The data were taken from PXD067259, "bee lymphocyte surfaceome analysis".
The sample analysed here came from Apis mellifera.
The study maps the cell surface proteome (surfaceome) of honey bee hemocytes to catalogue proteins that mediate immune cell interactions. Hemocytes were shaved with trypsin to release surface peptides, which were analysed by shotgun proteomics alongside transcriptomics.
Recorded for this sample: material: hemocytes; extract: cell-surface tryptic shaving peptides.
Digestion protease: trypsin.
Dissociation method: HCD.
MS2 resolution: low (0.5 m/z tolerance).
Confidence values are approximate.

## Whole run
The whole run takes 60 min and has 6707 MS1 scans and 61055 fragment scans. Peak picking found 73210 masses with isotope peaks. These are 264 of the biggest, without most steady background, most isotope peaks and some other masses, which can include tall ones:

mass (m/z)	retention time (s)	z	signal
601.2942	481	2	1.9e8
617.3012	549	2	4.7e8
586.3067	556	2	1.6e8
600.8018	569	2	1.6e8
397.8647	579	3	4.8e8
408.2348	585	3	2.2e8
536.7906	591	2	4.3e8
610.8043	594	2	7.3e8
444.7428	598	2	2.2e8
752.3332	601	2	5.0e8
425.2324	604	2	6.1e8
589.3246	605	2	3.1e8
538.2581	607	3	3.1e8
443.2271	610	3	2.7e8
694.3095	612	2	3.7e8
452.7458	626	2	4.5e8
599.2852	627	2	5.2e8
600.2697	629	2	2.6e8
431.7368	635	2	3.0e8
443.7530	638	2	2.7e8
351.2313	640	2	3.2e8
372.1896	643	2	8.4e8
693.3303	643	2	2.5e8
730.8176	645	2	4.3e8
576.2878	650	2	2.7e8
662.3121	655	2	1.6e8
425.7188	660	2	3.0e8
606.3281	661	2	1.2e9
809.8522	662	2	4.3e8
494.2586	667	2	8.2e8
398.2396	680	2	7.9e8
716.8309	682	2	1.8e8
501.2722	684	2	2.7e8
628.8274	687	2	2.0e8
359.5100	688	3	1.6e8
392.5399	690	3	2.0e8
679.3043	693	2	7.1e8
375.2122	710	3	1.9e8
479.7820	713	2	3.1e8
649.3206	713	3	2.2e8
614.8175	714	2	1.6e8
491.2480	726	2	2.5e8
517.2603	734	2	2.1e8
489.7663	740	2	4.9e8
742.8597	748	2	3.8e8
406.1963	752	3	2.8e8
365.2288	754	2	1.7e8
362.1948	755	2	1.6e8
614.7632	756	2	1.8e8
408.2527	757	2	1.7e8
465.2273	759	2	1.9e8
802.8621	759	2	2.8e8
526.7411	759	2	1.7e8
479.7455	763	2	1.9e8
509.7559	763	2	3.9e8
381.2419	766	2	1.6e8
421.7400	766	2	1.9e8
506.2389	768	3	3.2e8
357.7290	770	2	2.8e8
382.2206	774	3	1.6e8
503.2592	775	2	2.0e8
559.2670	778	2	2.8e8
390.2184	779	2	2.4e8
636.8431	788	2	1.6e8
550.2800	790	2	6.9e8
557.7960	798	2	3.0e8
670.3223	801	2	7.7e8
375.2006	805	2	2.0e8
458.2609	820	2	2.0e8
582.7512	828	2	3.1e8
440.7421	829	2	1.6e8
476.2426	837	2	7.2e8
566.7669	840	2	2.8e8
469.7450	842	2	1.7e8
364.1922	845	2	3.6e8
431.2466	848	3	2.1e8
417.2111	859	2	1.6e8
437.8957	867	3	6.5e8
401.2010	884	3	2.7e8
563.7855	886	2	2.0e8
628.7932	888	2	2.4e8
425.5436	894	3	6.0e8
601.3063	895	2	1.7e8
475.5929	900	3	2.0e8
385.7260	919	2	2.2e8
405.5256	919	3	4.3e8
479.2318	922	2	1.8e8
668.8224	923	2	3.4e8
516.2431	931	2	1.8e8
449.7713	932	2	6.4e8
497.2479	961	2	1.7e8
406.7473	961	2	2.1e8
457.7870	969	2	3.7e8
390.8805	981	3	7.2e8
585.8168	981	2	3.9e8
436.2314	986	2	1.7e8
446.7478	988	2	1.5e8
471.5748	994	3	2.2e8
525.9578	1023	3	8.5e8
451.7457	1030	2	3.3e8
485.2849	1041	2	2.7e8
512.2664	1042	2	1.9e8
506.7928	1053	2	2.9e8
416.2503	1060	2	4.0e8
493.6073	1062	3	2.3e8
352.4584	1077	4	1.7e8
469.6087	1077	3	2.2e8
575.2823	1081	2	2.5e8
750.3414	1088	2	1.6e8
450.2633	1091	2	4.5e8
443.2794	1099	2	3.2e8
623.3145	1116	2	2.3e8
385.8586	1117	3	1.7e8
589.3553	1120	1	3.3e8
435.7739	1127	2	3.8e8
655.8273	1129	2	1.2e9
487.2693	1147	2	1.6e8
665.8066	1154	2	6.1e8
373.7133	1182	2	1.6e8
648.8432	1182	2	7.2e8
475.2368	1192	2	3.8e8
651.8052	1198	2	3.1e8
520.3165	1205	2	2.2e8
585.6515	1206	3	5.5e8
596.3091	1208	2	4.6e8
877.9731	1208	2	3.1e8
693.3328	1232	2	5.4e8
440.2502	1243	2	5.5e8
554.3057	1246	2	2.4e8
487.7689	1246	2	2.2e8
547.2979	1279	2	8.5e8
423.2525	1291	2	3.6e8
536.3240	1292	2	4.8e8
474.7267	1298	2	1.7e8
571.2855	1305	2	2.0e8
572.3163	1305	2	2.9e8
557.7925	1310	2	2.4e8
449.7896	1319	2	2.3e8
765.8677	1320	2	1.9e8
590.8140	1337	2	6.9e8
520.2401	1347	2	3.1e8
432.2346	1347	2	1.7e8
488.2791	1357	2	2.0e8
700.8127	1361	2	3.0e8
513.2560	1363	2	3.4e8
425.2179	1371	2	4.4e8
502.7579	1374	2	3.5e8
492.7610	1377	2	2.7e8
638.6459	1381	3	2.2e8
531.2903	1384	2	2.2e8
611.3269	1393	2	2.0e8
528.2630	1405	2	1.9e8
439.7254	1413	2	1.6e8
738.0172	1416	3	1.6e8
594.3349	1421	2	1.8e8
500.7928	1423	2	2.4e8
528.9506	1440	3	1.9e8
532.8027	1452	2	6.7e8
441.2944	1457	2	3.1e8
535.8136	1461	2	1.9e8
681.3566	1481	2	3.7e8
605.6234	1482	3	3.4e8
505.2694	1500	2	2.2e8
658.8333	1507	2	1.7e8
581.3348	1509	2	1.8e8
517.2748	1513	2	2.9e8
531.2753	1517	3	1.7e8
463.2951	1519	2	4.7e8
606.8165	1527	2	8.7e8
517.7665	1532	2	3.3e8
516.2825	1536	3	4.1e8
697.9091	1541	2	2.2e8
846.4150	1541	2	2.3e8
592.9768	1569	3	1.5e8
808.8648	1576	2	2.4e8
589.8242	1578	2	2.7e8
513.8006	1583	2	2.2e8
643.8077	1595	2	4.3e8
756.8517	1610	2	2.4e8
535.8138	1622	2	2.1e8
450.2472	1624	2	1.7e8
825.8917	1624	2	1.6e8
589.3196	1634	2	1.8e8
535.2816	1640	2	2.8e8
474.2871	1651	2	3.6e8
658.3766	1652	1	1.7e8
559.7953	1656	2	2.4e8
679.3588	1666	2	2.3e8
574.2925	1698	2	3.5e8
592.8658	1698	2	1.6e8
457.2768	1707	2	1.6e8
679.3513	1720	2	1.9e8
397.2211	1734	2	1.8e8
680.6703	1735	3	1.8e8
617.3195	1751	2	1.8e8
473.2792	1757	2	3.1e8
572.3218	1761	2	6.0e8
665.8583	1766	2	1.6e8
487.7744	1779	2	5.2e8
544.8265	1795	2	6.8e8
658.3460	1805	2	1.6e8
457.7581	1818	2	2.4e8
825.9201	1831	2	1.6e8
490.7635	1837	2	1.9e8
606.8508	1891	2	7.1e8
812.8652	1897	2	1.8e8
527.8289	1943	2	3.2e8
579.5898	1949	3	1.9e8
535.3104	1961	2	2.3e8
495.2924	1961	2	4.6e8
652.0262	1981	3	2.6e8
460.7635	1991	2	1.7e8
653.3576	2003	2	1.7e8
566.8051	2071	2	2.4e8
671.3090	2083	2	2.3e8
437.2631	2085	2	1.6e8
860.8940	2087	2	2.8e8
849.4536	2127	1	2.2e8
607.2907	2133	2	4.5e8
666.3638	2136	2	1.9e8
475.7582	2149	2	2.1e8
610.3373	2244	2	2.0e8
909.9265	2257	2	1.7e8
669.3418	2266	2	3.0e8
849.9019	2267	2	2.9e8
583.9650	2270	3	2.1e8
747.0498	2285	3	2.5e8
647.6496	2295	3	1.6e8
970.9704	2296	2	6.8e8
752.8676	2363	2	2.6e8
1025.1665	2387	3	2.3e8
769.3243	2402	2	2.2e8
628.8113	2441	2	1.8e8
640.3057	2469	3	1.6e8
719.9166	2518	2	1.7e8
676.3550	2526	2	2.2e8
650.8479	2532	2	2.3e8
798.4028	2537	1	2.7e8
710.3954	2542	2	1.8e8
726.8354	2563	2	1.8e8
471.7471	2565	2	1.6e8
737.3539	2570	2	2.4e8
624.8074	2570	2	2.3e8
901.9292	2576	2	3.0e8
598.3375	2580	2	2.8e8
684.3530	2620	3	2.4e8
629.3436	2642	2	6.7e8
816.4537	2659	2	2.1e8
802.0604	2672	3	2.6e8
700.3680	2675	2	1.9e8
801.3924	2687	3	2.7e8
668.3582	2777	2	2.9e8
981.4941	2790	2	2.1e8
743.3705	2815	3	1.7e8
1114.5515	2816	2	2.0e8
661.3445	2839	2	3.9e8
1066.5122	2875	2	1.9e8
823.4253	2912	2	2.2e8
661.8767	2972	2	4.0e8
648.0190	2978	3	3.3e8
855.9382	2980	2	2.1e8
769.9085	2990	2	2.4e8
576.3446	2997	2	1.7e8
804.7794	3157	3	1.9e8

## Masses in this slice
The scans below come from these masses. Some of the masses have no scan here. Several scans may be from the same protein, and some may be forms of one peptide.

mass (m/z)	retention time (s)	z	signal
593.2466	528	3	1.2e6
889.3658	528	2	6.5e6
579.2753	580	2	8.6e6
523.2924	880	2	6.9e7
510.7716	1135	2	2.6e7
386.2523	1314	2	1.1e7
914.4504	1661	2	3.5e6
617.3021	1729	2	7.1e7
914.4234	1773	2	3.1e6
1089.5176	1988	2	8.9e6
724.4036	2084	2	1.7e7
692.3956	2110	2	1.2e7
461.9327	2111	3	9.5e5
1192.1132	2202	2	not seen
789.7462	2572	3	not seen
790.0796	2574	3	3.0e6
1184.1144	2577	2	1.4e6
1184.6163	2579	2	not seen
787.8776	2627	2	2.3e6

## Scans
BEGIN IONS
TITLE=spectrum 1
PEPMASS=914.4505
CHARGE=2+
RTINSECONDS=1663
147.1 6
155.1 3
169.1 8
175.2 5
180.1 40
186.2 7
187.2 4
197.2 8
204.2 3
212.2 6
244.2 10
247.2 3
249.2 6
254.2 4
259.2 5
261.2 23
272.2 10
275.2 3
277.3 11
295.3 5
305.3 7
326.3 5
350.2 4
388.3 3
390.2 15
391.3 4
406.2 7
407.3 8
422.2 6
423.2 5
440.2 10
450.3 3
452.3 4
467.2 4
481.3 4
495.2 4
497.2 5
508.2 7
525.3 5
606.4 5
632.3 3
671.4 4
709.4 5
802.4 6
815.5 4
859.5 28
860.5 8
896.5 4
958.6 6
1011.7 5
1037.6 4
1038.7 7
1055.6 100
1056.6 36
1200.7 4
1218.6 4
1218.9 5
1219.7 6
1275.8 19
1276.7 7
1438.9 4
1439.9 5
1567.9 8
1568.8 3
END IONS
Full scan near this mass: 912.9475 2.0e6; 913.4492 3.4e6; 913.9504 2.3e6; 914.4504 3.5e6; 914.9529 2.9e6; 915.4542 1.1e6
Top hit: LM[Oxidation]EYGYPVGPVTQTTR
Chance of being right: 99%
Could also be: none found
Explained peaks: 1055.6 y10 | 1056.6 y10 isotope | 859.5 y8 | 261.2 b2 | 1275.8 y12 | 390.2 b3 | 244.2 b2-17 | 860.5 y8 isotope | 1567.9 y14 | 1276.7 y12 isotope | 1038.7 y10-17 | 958.6 y9 | 802.4 y7 | 525.3 a4 | 259.2 y2-17 | 175.2 y1 | 606.4 y5 | 1200.7 y11-18 | 1218.6 y11 | 391.3 b3 isotope | 1037.6 y10-18 | 1568.8 y14 isotope

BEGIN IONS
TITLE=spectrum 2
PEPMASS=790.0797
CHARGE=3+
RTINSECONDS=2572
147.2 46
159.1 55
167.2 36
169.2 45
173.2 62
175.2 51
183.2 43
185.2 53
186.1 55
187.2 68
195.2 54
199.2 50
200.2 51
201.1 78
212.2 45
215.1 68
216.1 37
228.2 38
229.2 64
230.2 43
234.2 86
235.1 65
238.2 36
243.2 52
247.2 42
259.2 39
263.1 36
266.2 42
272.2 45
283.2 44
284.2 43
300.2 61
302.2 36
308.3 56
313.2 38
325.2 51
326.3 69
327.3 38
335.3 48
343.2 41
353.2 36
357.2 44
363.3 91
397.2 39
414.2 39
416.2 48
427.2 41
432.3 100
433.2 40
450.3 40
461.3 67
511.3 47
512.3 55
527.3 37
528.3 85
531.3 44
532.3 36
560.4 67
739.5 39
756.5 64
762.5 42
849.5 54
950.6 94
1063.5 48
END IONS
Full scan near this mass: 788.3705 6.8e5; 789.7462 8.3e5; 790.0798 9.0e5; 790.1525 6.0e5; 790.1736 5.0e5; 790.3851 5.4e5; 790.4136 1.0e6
Top hit: QTLANPMPPPASVLTSSDVNISK isolated at M+1
Chance of being right: 99%
Could also be: none found
Explained peaks: 950.6 y9 or b9 | 234.2 y2 | 528.3 b5 | 461.3 y4 | 560.4 y5 | 756.5 b7 | 849.5 y8 | 1063.5 y10 | 147.2 y1 | 762.5 y7 | 343.2 b3 | 414.2 b4

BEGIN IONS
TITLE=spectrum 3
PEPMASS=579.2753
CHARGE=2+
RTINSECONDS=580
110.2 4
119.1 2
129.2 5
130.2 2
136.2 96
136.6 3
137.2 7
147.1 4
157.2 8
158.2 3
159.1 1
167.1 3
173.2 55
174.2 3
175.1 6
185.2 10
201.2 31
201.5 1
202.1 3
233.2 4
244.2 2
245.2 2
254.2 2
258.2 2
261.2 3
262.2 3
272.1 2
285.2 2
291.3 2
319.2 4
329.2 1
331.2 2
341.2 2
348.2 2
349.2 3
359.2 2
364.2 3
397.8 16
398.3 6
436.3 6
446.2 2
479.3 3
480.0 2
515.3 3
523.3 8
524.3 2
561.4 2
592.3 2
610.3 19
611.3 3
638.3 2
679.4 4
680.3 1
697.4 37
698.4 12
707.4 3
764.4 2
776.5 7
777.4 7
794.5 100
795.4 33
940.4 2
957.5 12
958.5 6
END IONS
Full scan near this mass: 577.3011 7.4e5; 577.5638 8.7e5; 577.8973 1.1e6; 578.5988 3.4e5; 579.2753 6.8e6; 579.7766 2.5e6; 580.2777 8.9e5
Top hit: SLYPSSSSSSR
Chance of being right: 99%
Could also be: none found
Explained peaks: 794.5 y8 | 136.2 imm. Y | 173.2 a2 | 697.4 y7 | 795.4 y8 isotope | 201.2 b2 | 610.3 y6 | 397.8 y8^2+ | 957.5 y9 | 698.4 y7 isotope | 157.2 y1-18 | 523.3 y5 | 776.5 y8-18 | 436.3 y4 | 958.5 y9 isotope | 175.1 y1 | 679.4 y7-18 | 479.3 y9^2+ | 349.2 y3 | 611.3 y6 isotope | 364.2 b3 | 331.2 y3-18 | 245.2 y2-17 | 592.3 y6-18 | 524.3 y5 isotope

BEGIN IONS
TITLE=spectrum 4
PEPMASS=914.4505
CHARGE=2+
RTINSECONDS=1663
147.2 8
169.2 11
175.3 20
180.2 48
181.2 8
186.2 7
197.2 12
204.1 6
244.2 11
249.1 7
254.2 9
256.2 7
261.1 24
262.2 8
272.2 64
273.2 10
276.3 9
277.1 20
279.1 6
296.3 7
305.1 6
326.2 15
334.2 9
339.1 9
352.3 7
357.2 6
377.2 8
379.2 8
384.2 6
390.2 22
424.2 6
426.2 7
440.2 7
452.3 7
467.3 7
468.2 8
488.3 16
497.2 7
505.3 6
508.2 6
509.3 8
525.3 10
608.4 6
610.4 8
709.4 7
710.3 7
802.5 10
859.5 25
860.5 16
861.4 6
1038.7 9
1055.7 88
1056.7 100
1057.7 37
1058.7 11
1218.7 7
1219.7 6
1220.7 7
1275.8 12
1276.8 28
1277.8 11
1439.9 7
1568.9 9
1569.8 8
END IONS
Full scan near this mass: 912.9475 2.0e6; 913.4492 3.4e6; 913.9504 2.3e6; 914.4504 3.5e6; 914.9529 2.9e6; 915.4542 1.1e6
Same precursor as scan 1 and at about the same time. Recurring here: scan 1's b2, b3, y1, y7, y8, y10, y11 and y12.
Top hit: LM[Oxidation]EYGYPVGPVTQTTR
Chance of being right: 99%
Could also be: none found
Explained peaks: 1055.7 y10 | 859.5 y8 | 261.1 b2 | 390.2 b3 | 175.3 y1 | 488.3 y4-17 | 860.5 y8 isotope | 1275.8 y12 | 525.3 a4 | 802.5 y7 | 276.3 y2 | 1038.7 y10-17 | 610.4 b5 | 377.2 y3 | 1218.7 y11 | 1219.7 y11 isotope | 505.3 y4

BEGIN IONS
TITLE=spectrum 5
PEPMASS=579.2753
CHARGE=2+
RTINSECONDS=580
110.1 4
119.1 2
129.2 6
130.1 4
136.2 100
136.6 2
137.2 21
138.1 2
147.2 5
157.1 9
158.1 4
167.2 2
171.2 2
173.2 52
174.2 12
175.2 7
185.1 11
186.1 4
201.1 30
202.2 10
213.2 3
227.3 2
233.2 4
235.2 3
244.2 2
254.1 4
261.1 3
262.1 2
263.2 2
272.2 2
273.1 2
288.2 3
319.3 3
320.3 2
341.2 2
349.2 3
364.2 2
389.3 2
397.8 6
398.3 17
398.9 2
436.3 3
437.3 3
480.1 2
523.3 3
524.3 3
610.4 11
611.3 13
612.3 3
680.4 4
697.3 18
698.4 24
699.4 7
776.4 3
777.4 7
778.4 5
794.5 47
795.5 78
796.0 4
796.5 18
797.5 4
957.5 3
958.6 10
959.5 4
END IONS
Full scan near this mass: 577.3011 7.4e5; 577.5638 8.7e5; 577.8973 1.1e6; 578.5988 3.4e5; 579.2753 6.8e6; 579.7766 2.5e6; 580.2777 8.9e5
The same precursor as scan 3 and at about the same time. Shared peaks include that scan's y3, y4, y5, y6, y7, y8, y8^2+ and y9.
Top hit: SLYPSSSSSSR
Chance of being right: 99%
Could also be: none found
Explained peaks: 136.2 imm. Y | 173.2 a2 | 794.5 y8 | 201.1 b2 | 697.3 y7 | 610.4 y6 | 157.1 y1-18 | 777.4 y8-17 | 175.2 y1 | 397.8 y8^2+ | 778.4 y8-17 isotope | 680.4 y7-17 | 436.3 y4 | 523.3 y5 | 957.5 y9 | 776.4 y8-18 | 349.2 y3 | 364.2 b3 | 244.2 y2-18

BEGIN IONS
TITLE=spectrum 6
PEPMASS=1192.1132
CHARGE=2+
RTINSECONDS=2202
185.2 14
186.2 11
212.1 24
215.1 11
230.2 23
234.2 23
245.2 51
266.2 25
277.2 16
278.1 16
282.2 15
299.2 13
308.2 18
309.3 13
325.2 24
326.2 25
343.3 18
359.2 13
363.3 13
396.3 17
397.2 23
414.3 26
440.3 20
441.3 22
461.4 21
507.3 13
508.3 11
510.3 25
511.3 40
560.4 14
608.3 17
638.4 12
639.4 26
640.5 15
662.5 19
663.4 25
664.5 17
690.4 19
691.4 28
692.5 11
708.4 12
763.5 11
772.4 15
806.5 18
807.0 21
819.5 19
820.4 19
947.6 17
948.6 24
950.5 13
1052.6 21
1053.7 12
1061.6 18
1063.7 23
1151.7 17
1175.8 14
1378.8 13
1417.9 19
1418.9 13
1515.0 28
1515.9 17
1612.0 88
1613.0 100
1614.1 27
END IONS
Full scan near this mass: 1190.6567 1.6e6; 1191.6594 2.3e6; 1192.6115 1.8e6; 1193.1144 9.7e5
Top hit: QTLANPM[Oxidation]PPPASVLTSSDVNISK
Chance of being right: 99%
Could also be: none found
Explained peaks: 1613.0 y16 isotope | 1612.0 y16 | 511.3 b5-17 | 1515.0 y15 | 414.3 b4 | 510.3 b5-18 | 326.2 b3-17 | 325.2 b3-18 | 948.6 b9-18 | 212.1 b2-18 | 234.2 y2 | 230.2 b2 | 1063.7 y10 or b10 | 461.4 y4 | 1417.9 y14 | 343.3 b3 | 806.5 y16^2+ | 1515.9 y15 isotope | 396.3 b4-18 | 772.4 b7 | 560.4 y5 | 950.5 y9 | 1418.9 y14 isotope

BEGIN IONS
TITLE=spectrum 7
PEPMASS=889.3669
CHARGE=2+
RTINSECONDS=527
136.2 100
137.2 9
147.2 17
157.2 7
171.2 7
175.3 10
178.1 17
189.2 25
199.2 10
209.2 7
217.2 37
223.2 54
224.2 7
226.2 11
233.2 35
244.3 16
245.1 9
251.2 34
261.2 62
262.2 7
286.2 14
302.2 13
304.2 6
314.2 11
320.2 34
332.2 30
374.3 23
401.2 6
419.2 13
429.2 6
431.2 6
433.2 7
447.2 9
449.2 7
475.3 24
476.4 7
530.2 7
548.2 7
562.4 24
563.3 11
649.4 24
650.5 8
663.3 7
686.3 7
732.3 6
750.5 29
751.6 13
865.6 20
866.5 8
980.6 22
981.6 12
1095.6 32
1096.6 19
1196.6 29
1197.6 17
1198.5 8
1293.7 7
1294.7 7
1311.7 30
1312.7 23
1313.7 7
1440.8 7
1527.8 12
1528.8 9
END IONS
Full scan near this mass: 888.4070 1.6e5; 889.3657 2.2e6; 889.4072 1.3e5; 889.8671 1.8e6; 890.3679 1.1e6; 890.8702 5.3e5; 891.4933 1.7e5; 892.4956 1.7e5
Top hit: YSSEDTDDDTSSTINK
Chance of being right: 99%
Could also be: none found
Explained peaks: 261.2 y2 | 223.2 a2 | 233.2 b2-18 | 320.2 b3-18 | 251.2 b2 | 1095.6 y10 | 1311.7 y12 | 1196.6 y11 | 750.5 y7 | 475.3 y4 | 562.4 y5 | 649.4 y6 | 374.3 y3 | 1312.7 y12 isotope | 980.6 y9 | 865.6 y8 | 1096.6 y10 isotope | 1197.6 y11 isotope | 147.2 y1 | 244.3 y2-17 | 751.6 y7 isotope | 981.6 y9 isotope | 1527.8 y14 | 563.3 y5 isotope | 1528.8 y14 isotope | 866.5 y8 isotope | 650.5 y6 isotope | 1440.8 y13 | 449.2 b4-18 | 476.4 y4 isotope | 1294.7 y12-17 | 1293.7 y12-18 | 433.2 y8^2+ | 548.2 y10^2+ | 732.3 y7-18

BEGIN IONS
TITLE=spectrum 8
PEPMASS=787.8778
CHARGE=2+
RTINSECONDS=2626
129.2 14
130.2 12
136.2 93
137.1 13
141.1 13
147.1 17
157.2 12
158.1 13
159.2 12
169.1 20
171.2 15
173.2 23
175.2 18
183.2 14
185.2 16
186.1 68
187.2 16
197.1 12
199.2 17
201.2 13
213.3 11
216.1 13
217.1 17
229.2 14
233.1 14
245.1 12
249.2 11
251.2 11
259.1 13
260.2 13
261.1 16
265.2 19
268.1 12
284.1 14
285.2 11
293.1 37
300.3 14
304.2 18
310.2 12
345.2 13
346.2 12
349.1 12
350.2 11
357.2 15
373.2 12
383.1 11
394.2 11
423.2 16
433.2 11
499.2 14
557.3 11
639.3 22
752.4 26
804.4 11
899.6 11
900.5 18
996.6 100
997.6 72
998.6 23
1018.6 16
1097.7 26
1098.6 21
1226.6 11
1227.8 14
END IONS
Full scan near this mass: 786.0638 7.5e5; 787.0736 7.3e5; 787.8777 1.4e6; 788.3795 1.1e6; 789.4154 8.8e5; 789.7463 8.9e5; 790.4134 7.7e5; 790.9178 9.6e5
Top hit: ANYETPFLSEFTR
Chance of being right: 99%
Could also be: none found
Explained peaks: 996.6 y8 | 136.2 imm. Y | 997.6 y8 isotope | 186.1 b2 | 1097.7 y9 | 752.4 y6 | 639.3 y5 | 1098.6 y9 isotope | 169.1 b2-17 | 175.2 y1 | 423.2 y3 | 259.1 y2-17 | 158.1 a2 or y1-17 | 349.1 b3 | 157.2 y1-18 | 1226.6 y10 | 899.6 y7

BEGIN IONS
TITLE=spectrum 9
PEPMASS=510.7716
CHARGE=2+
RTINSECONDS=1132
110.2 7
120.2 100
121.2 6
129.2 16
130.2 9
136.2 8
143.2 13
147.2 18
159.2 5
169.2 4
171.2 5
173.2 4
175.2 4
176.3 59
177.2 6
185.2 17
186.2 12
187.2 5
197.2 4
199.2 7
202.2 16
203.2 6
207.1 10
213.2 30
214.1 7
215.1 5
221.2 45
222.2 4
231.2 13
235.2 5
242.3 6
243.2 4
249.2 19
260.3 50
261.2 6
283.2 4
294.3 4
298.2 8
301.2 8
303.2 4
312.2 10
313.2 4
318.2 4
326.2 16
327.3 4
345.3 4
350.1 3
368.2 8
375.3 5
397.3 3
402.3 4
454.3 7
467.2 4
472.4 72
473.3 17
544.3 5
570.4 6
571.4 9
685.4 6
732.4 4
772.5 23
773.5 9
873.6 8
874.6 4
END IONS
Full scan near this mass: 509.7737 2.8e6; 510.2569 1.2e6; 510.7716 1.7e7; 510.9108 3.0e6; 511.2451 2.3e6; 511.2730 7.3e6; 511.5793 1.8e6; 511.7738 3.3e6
Top hit: FTSNVPDLK
Chance of being right: 99%
Could also be: none found
Explained peaks: 472.4 y4 | 260.3 y2 | 221.2 a2 | 772.5 y7 | 249.2 b2 | 147.2 y1 | 473.3 y4 isotope | 129.2 y1-18 | 231.2 b2-18 | 773.5 y7 isotope | 571.4 y5 | 873.6 y8 | 454.3 y4-18 | 685.4 y6 | 242.3 y2-18 | 375.3 y3 | 318.2 b3-18

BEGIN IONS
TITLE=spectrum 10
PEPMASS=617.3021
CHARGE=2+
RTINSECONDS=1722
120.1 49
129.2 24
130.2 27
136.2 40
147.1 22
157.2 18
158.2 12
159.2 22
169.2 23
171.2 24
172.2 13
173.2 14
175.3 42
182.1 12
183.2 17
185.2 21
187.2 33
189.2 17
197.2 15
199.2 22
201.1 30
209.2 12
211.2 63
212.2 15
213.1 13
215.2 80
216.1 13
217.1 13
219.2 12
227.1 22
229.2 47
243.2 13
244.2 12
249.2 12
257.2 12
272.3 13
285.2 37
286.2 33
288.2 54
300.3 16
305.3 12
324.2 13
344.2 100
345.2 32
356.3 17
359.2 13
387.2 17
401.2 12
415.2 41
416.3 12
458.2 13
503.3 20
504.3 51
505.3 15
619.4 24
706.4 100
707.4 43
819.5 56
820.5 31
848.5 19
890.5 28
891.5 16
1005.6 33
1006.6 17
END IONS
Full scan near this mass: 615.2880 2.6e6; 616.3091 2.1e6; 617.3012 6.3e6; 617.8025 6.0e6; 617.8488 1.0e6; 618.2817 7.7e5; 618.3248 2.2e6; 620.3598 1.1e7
Top hit: [Acetyl]-SVDALSDSELR
Chance of being right: 99%
Could also be: none found
Explained peaks: 706.4 y6 | 344.2 b3 | 211.2 b2-18 | 819.5 y7 | 288.2 y2 | 504.3 y4 | 229.2 b2 | 707.4 y6 isotope | 175.3 y1 | 415.2 b4 | 1005.6 y9 | 820.5 y7 isotope | 201.1 a2 | 890.5 y8 | 130.2 b1 | 619.4 y5 | 503.3 y9^2+ | 157.2 y1-18 | 1006.6 y9 isotope | 387.2 a4 | 891.5 y8 isotope | 505.3 y4 isotope | 416.3 b4 isotope

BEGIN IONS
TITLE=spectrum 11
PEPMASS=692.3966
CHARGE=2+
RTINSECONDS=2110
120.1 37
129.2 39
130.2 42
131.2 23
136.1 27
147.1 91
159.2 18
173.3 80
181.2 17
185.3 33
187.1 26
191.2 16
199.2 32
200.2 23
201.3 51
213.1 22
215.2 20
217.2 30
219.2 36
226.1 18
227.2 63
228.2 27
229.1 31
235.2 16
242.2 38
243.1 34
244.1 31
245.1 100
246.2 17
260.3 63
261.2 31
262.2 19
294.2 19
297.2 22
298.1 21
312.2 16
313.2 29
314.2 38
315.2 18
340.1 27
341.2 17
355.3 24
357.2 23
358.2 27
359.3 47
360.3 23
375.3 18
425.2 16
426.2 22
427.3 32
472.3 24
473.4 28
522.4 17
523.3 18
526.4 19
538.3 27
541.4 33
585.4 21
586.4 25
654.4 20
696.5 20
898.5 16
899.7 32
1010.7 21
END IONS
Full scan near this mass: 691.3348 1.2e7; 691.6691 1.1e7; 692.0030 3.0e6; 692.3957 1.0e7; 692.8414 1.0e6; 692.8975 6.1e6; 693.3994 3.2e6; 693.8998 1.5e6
Top hit: EDLQNAQLLVIK
Chance of being right: 99%
Could also be: none found
Explained peaks: 245.1 b2 | 147.1 y1 | 227.2 b2-18 | 260.3 y2 | 359.3 y3 | 129.2 y1-18 | 242.2 y2-18 | 217.2 a2 | 358.2 b3 | 340.1 b3-18 | 472.3 y4 | 585.4 y5 | 696.5 y6-17 | 654.4 b6-17 | 898.5 y8

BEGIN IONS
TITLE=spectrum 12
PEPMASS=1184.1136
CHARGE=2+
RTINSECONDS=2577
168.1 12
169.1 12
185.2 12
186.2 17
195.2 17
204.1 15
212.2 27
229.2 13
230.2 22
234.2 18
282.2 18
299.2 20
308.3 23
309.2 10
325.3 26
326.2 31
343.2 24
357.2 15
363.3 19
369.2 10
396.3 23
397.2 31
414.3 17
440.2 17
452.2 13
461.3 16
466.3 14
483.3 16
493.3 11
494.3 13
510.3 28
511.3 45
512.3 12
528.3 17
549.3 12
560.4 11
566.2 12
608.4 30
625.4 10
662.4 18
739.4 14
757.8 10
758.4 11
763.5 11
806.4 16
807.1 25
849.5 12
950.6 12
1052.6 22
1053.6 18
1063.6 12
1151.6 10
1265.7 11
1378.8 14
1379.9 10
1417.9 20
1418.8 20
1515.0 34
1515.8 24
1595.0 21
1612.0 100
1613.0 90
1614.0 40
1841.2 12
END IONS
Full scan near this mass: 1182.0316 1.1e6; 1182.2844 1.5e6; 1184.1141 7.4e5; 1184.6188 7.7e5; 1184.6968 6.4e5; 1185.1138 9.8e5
Relative to scan 6, the neutral mass is about 16.00 Da lighter. The peaks in common include that scan's b2, b3, b4, y2, y4, y5, y15 and y16.
Top hit: QTLANPMPPPASVLTSSDVNISK
Chance of being right: 99%
Could also be: none found
Explained peaks: 1612.0 y16 | 1613.0 y16 isotope | 511.3 b5-17 | 1515.0 y15 | 326.2 b3-17 | 397.2 b4-17 | 608.4 b6-17 | 510.3 b5-18 | 212.2 b2-18 | 325.3 b3-18 | 343.2 b3 | 1515.8 y15 isotope | 396.3 b4-18 | 230.2 b2 | 1595.0 y16-17 | 1417.9 y14 or b14 | 234.2 y2 | 528.3 b5 | 414.3 b4 | 461.3 y4 | 739.4 b7-17 | 512.3 b5-17 isotope | 849.5 y8 | 950.6 y9 or b9 | 1063.6 y10 | 560.4 y5 | 625.4 b6

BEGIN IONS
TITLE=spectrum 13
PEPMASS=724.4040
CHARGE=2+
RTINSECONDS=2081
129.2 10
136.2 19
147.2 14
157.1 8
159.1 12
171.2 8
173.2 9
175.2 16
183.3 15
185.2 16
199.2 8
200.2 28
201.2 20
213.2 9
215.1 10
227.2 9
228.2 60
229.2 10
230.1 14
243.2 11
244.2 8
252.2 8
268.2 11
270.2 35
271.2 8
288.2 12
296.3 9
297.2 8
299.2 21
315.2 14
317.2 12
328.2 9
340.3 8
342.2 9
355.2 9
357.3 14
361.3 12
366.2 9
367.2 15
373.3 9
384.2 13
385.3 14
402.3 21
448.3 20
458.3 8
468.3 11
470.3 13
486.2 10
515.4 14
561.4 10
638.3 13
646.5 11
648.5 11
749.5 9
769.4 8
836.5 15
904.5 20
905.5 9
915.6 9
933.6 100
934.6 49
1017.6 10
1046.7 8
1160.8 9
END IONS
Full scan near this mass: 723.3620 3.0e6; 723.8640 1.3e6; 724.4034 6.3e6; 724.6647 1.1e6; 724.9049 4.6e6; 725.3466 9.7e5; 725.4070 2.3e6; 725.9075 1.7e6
Top hit: SSINLPSTSLSTLK
Chance of being right: 99%
Could also be: none found
Explained peaks: 933.6 y9 | 934.6 y9 isotope | 270.2 b3-18 | 402.3 b4 | 448.3 y4 | 175.2 b2 | 836.5 y8 | 147.2 y1 | 385.3 b4-17 | 515.4 b5 | 384.2 b4-18 | 361.3 y3 | 288.2 b3 | 243.2 y2-17 | 648.5 y6 | 129.2 y1-18 | 561.4 y5 | 915.6 y9-18 | 749.5 y7 | 1160.8 y11 | 1046.7 y10 | 157.1 b2-18

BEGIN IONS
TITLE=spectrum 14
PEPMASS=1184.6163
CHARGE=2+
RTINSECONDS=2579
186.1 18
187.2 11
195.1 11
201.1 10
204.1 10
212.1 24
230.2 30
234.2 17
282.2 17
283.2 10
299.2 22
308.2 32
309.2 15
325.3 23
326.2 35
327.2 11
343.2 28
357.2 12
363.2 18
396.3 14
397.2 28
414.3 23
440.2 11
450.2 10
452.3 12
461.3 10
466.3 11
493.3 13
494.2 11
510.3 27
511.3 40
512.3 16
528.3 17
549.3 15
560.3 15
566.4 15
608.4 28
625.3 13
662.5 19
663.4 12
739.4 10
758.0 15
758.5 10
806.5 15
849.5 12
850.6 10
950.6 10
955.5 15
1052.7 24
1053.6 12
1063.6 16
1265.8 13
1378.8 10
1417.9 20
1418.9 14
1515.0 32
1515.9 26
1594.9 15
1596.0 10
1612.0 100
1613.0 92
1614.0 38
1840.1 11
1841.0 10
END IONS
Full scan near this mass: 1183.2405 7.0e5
Top hit: QTLANPMPPPASVLTSSDVNISK isolated at M+1
Chance of being right: 99%
Could also be: none found
Explained peaks: 1612.0 y16 | 1613.0 y16 isotope | 511.3 b5-17 | 326.2 b3-17 | 1515.0 y15 | 230.2 b2 | 343.2 b3 | 608.4 b6-17 | 397.2 b4-17 | 510.3 b5-18 | 1515.9 y15 isotope | 212.1 b2-18 | 414.3 b4 | 325.3 b3-18 | 1417.9 y14 or b14 | 234.2 y2 | 528.3 b5 | 1063.6 y10 | 512.3 b5-17 isotope | 758.0 y15^2+ | 806.5 y16^2+ | 560.3 y5 | 1594.9 y16-17 | 396.3 b4-18 | 625.3 b6 or y12^2+ | 849.5 y8 | 1840.1 y18 | 950.6 y9 or b9 | 739.4 b7-17 | 1841.0 y18 isotope | 1596.0 y16-17 isotope | 461.3 y4

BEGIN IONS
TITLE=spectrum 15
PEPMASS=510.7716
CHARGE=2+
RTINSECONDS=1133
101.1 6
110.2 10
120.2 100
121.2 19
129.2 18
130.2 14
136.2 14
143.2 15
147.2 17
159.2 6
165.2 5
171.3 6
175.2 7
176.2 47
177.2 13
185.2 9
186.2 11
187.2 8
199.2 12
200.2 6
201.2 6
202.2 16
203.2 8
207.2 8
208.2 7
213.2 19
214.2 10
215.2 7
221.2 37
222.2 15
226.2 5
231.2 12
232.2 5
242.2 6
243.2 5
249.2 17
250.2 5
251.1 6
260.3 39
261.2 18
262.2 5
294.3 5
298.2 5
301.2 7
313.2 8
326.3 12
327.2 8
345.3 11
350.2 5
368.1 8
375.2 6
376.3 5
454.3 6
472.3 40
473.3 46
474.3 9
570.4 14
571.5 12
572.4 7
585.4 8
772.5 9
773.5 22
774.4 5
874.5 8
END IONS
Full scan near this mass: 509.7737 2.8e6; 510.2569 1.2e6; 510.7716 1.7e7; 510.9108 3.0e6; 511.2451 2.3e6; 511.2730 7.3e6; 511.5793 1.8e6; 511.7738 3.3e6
Same precursor as scan 9 and at about the same time. The peaks in common include scan 9's b2, y1, y2, y3, y4 and y7.
Top hit: FTSNVPDLK
Chance of being right: 99%
Could also be: none found
Explained peaks: 472.3 y4 | 260.3 y2 | 221.2 a2 | 129.2 y1-18 | 249.2 b2 | 147.2 y1 | 231.2 b2-18 | 772.5 y7 | 874.5 b8 | 454.3 y4-18 | 242.2 y2-18 | 375.2 y3

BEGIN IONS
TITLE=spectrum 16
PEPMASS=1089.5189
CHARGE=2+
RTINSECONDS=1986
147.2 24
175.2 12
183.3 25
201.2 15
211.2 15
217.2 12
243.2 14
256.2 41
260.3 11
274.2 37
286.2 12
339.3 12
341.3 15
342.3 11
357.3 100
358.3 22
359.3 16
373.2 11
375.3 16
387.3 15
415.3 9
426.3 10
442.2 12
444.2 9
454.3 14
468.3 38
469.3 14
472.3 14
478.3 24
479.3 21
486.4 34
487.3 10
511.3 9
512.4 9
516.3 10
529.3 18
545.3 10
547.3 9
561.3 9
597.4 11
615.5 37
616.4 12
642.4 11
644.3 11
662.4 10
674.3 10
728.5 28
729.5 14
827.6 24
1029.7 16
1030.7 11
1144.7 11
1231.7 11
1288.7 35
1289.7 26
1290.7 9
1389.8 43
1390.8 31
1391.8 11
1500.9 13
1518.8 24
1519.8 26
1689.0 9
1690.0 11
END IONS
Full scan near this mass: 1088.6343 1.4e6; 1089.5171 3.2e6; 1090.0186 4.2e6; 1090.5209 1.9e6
Top hit: SSVTDGLETGSDSDVIEEPIK
Chance of being right: 99%
Could also be: none found
Explained peaks: 357.3 y3 | 1389.8 y13 | 256.2 b3-18 | 468.3 y4-18 | 615.5 y5 | 274.2 b3 | 1288.7 y12 | 486.4 y4 | 1390.8 y13 isotope | 728.5 y6 | 1289.7 y12 isotope | 1519.8 y14 isotope | 1518.8 y14 | 147.2 y1 | 827.6 y7 | 358.3 y3 isotope | 529.3 b6-18 | 375.3 b4 | 1029.7 y9 | 472.3 b5-18 | 243.2 y2-17 | 469.3 y4-18 isotope | 729.5 y6 isotope | 339.3 y3-18 | 175.2 b2 | 1231.7 y11 | 1030.7 y9 isotope | 597.4 y5-18 | 1144.7 y10 | 260.3 y2 | 1690.0 y16 isotope | 642.4 b7-18 | 487.3 y4 isotope | 1689.0 y16 | 547.3 b6

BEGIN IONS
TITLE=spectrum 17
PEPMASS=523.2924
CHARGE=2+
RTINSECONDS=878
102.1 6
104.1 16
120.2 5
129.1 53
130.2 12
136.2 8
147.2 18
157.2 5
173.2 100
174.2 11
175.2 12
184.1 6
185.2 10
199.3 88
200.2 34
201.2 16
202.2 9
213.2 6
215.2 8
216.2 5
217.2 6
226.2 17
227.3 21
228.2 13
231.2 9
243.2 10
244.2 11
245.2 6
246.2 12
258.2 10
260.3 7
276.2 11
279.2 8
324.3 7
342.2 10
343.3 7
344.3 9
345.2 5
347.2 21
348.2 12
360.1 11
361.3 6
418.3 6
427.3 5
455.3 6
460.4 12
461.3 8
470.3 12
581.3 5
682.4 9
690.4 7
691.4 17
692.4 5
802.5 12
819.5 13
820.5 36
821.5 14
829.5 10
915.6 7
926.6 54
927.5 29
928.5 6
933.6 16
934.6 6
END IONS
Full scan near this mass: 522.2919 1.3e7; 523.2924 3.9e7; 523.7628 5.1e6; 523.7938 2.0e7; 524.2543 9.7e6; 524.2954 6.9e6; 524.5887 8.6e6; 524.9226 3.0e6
Top hit: not identified

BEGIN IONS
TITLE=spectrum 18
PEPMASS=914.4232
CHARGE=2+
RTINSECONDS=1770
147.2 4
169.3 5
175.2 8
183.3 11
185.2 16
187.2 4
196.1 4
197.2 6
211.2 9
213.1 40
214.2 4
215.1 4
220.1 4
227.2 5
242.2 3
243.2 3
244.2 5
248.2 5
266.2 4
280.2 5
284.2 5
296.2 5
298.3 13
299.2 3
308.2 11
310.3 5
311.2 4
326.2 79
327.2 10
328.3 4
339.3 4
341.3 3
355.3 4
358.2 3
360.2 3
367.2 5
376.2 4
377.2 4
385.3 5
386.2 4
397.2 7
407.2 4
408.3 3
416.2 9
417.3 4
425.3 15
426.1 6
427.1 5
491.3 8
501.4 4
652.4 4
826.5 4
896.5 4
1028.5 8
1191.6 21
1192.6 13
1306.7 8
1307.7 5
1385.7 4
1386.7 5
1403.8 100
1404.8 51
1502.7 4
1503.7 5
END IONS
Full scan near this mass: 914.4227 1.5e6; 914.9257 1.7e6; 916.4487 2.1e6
Top hit: DPIVPDYDSSSQFTTR
Chance of being right: 99%
Could also be: none found
Explained peaks: 1403.8 y12 | 326.2 b3 | 1404.8 y12 isotope | 213.1 b2 | 1191.6 y10 | 185.2 a2 | 425.3 b4 | 298.3 a3 | 1192.6 y10 isotope | 308.2 b3-18 | 175.2 y1 | 1306.7 y11 | 1028.5 y9 | 397.2 a4 | 426.1 b4 isotope | 1307.7 y11 isotope | 1386.7 y12-17 | 826.5 y7 | 896.5 y8-17 | 377.2 y3 | 407.2 b4-18 | 1385.7 y12-18 | 1502.7 y13 | 652.4 y5 | 196.1 b2-17 | 360.2 y3-17

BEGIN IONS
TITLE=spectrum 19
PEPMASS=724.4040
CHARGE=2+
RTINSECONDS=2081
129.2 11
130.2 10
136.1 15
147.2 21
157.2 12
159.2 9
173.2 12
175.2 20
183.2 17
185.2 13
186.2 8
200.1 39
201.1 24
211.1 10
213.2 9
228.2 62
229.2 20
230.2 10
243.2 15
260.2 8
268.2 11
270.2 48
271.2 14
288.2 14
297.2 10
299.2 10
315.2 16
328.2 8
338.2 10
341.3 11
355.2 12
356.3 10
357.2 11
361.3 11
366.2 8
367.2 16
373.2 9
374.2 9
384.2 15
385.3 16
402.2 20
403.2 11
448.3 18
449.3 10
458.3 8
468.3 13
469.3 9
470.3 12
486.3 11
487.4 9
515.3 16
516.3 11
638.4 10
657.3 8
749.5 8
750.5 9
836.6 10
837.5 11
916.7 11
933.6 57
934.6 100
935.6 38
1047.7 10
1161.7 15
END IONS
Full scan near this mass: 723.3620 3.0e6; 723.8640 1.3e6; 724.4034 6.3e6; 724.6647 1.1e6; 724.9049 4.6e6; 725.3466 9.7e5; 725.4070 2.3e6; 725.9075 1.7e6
Same precursor as scan 13 and at about the same time. Recurring here: that scan's b3, b4, b5, y3, y4, y7, y8 and y9.
Top hit: SSINLPSTSLSTLK
Chance of being right: 99%
Could also be: none found
Explained peaks: 933.6 y9 | 270.2 b3-18 | 147.2 y1 or a2 | 402.2 b4 | 175.2 b2 | 448.3 y4 | 385.3 b4-17 | 515.3 b5 | 384.2 b4-18 | 288.2 b3 | 157.2 b2-18 | 361.3 y3 | 129.2 y1-18 | 836.6 y8 | 260.2 y2 or a3 | 749.5 y7

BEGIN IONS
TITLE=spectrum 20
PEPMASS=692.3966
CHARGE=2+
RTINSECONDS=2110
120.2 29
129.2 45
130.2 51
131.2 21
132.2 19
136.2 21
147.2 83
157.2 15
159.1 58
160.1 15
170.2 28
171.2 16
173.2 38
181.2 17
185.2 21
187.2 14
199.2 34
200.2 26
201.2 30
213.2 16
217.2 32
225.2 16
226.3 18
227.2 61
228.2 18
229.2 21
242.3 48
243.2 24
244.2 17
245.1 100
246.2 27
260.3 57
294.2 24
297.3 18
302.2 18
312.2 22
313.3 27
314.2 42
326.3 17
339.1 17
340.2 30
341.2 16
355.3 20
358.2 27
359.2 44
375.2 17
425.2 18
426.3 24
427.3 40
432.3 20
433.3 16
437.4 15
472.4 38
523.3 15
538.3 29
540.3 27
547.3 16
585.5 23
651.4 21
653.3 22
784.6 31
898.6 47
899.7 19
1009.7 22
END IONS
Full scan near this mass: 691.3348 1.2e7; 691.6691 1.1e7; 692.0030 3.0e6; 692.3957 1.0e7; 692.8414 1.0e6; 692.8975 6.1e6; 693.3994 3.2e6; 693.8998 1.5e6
The same precursor as scan 11 and at about the same time. Shared peaks include scan 11's b2, b3, y1, y2, y3, y4, y5 and y8.
Top hit: EDLQNAQLLVIK
Chance of being right: 99%
Could also be: none found
Explained peaks: 245.1 b2 | 147.2 y1 | 227.2 b2-18 | 260.3 y2 | 130.2 y1-17 | 242.3 y2-18 | 898.6 y8 | 129.2 y1-18 | 359.2 y3 | 472.4 y4 | 217.2 a2 | 784.6 y7 | 340.2 b3-18 | 358.2 b3 | 585.5 y5 | 653.3 b6-18 | 1009.7 y9-17 | 899.7 y8 isotope

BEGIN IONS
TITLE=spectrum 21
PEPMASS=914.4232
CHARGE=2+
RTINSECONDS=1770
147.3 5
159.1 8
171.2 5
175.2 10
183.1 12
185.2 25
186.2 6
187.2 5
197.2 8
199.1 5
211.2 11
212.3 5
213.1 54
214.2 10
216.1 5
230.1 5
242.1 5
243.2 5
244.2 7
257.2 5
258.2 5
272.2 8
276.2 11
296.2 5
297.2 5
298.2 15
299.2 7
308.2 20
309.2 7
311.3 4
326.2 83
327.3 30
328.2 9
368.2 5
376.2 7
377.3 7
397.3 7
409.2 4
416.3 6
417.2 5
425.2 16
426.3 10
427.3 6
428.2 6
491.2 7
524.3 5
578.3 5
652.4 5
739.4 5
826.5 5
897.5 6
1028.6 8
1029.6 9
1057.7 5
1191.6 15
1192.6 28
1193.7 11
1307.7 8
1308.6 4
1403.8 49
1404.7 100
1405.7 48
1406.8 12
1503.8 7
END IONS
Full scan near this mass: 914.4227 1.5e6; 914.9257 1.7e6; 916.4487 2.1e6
The same precursor as scan 18 and at about the same time. The peaks in common include scan 18's b4, y1, y3, y5, y7, y9, y10 and y12.
Top hit: DPIVPDYDSSSQFTTR
Chance of being right: 99%
Could also be: none found
Explained peaks: 326.2 b3 | 213.1 b2 | 1403.8 y12 | 185.2 a2 | 308.2 b3-18 | 425.2 b4 | 298.2 a3 | 1191.6 y10 | 276.2 y2 | 175.2 y1 | 1028.6 y9 | 397.3 a4 | 377.3 y3 | 897.5 b8-18 | 826.5 y7 | 524.3 y4 | 652.4 y5 | 258.2 y2-18 | 739.4 y6

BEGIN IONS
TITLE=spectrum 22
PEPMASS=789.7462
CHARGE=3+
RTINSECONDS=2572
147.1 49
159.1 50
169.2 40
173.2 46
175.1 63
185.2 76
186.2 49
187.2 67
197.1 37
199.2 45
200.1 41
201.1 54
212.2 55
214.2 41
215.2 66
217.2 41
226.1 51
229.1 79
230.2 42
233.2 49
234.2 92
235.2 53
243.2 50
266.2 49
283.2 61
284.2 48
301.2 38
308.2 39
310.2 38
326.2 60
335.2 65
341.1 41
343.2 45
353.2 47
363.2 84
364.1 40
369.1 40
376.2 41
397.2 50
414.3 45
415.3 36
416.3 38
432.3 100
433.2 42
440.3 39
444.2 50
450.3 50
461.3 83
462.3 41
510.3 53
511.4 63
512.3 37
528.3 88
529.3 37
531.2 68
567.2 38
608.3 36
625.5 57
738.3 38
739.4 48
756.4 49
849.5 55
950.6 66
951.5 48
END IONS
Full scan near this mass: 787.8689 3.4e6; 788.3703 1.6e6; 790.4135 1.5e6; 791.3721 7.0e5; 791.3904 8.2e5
The same neutral mass as scan 12, at another charge and at about the same time. Shared peaks include that scan's b3, b4, b5, y2, y4 and y8.
Top hit: QTLANPMPPPASVLTSSDVNISK
Chance of being right: 99%
Could also be: none found
Explained peaks: 234.2 y2 | 528.3 b5 | 461.3 y4 | 950.6 y9 or b9 | 625.5 y12^2+ or b6 | 849.5 y8 | 147.1 y1 | 756.4 b7 | 343.2 b3 | 414.3 b4 | 529.3 b5 isotope

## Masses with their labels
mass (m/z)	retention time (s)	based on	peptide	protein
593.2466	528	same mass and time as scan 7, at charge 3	YSSEDTDDDTSSTINK	LEM domain-containing protein 2 (A0A7M7L9C2)
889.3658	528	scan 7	YSSEDTDDDTSSTINK	LEM domain-containing protein 2 (A0A7M7L9C2)
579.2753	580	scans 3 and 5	SLYPSSSSSSR	LEM domain-containing protein 2 (A0A7M7L9C2)
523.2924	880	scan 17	unlabelled	-
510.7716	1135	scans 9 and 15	FTSNVPDLK	LEM domain-containing protein 2 (A0A7M7L9C2)
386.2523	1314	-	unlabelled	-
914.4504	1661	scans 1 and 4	LM[Oxidation]EYGYPVGPVTQTTR	LEM domain-containing protein 2 (A0A7M7L9C2)
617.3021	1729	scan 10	[Acetyl]-SVDALSDSELR	LEM domain-containing protein 2 (A0A7M7L9C2)
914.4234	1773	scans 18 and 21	DPIVPDYDSSSQFTTR	LEM domain-containing protein 2 (A0A7M7L9C2)
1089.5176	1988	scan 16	SSVTDGLETGSDSDVIEEPIK	LEM domain-containing protein 2 (A0A7M7L9C2)
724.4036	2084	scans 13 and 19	SSINLPSTSLSTLK	LEM domain-containing protein 2 (A0A7M7L9C2)
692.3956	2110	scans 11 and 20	EDLQNAQLLVIK	LEM domain-containing protein 2 (A0A7M7L9C2)
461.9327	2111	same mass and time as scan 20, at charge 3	EDLQNAQLLVIK	LEM domain-containing protein 2 (A0A7M7L9C2)
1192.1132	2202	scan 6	QTLANPM[Oxidation]PPPASVLTSSDVNISK	LEM domain-containing protein 2 (A0A7M7L9C2)
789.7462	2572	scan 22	QTLANPMPPPASVLTSSDVNISK	LEM domain-containing protein 2 (A0A7M7L9C2)
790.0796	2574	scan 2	QTLANPMPPPASVLTSSDVNISK isolated at M+1	LEM domain-containing protein 2 (A0A7M7L9C2)
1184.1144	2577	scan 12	QTLANPMPPPASVLTSSDVNISK	LEM domain-containing protein 2 (A0A7M7L9C2)
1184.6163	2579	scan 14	QTLANPMPPPASVLTSSDVNISK isolated at M+1	LEM domain-containing protein 2 (A0A7M7L9C2)
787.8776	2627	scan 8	ANYETPFLSEFTR	LEM domain-containing protein 2 (A0A7M7L9C2)

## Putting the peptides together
- Scans 1, 2, 3, 4, 5, 6, 7, 8, 9, 10, 11, 12, 13, 14, 15, 16, 18, 19, 20, 21 and 22: 11 peptides of LEM domain-containing protein 2 (LOC724620, A0A7M7L9C2). These scans cover residues 2-12, 15-30, 57-72, 83-105, 119-134, 150-170, 251-263, 269-282, 287-295, 308-318 and 465-476 of its 813 residues.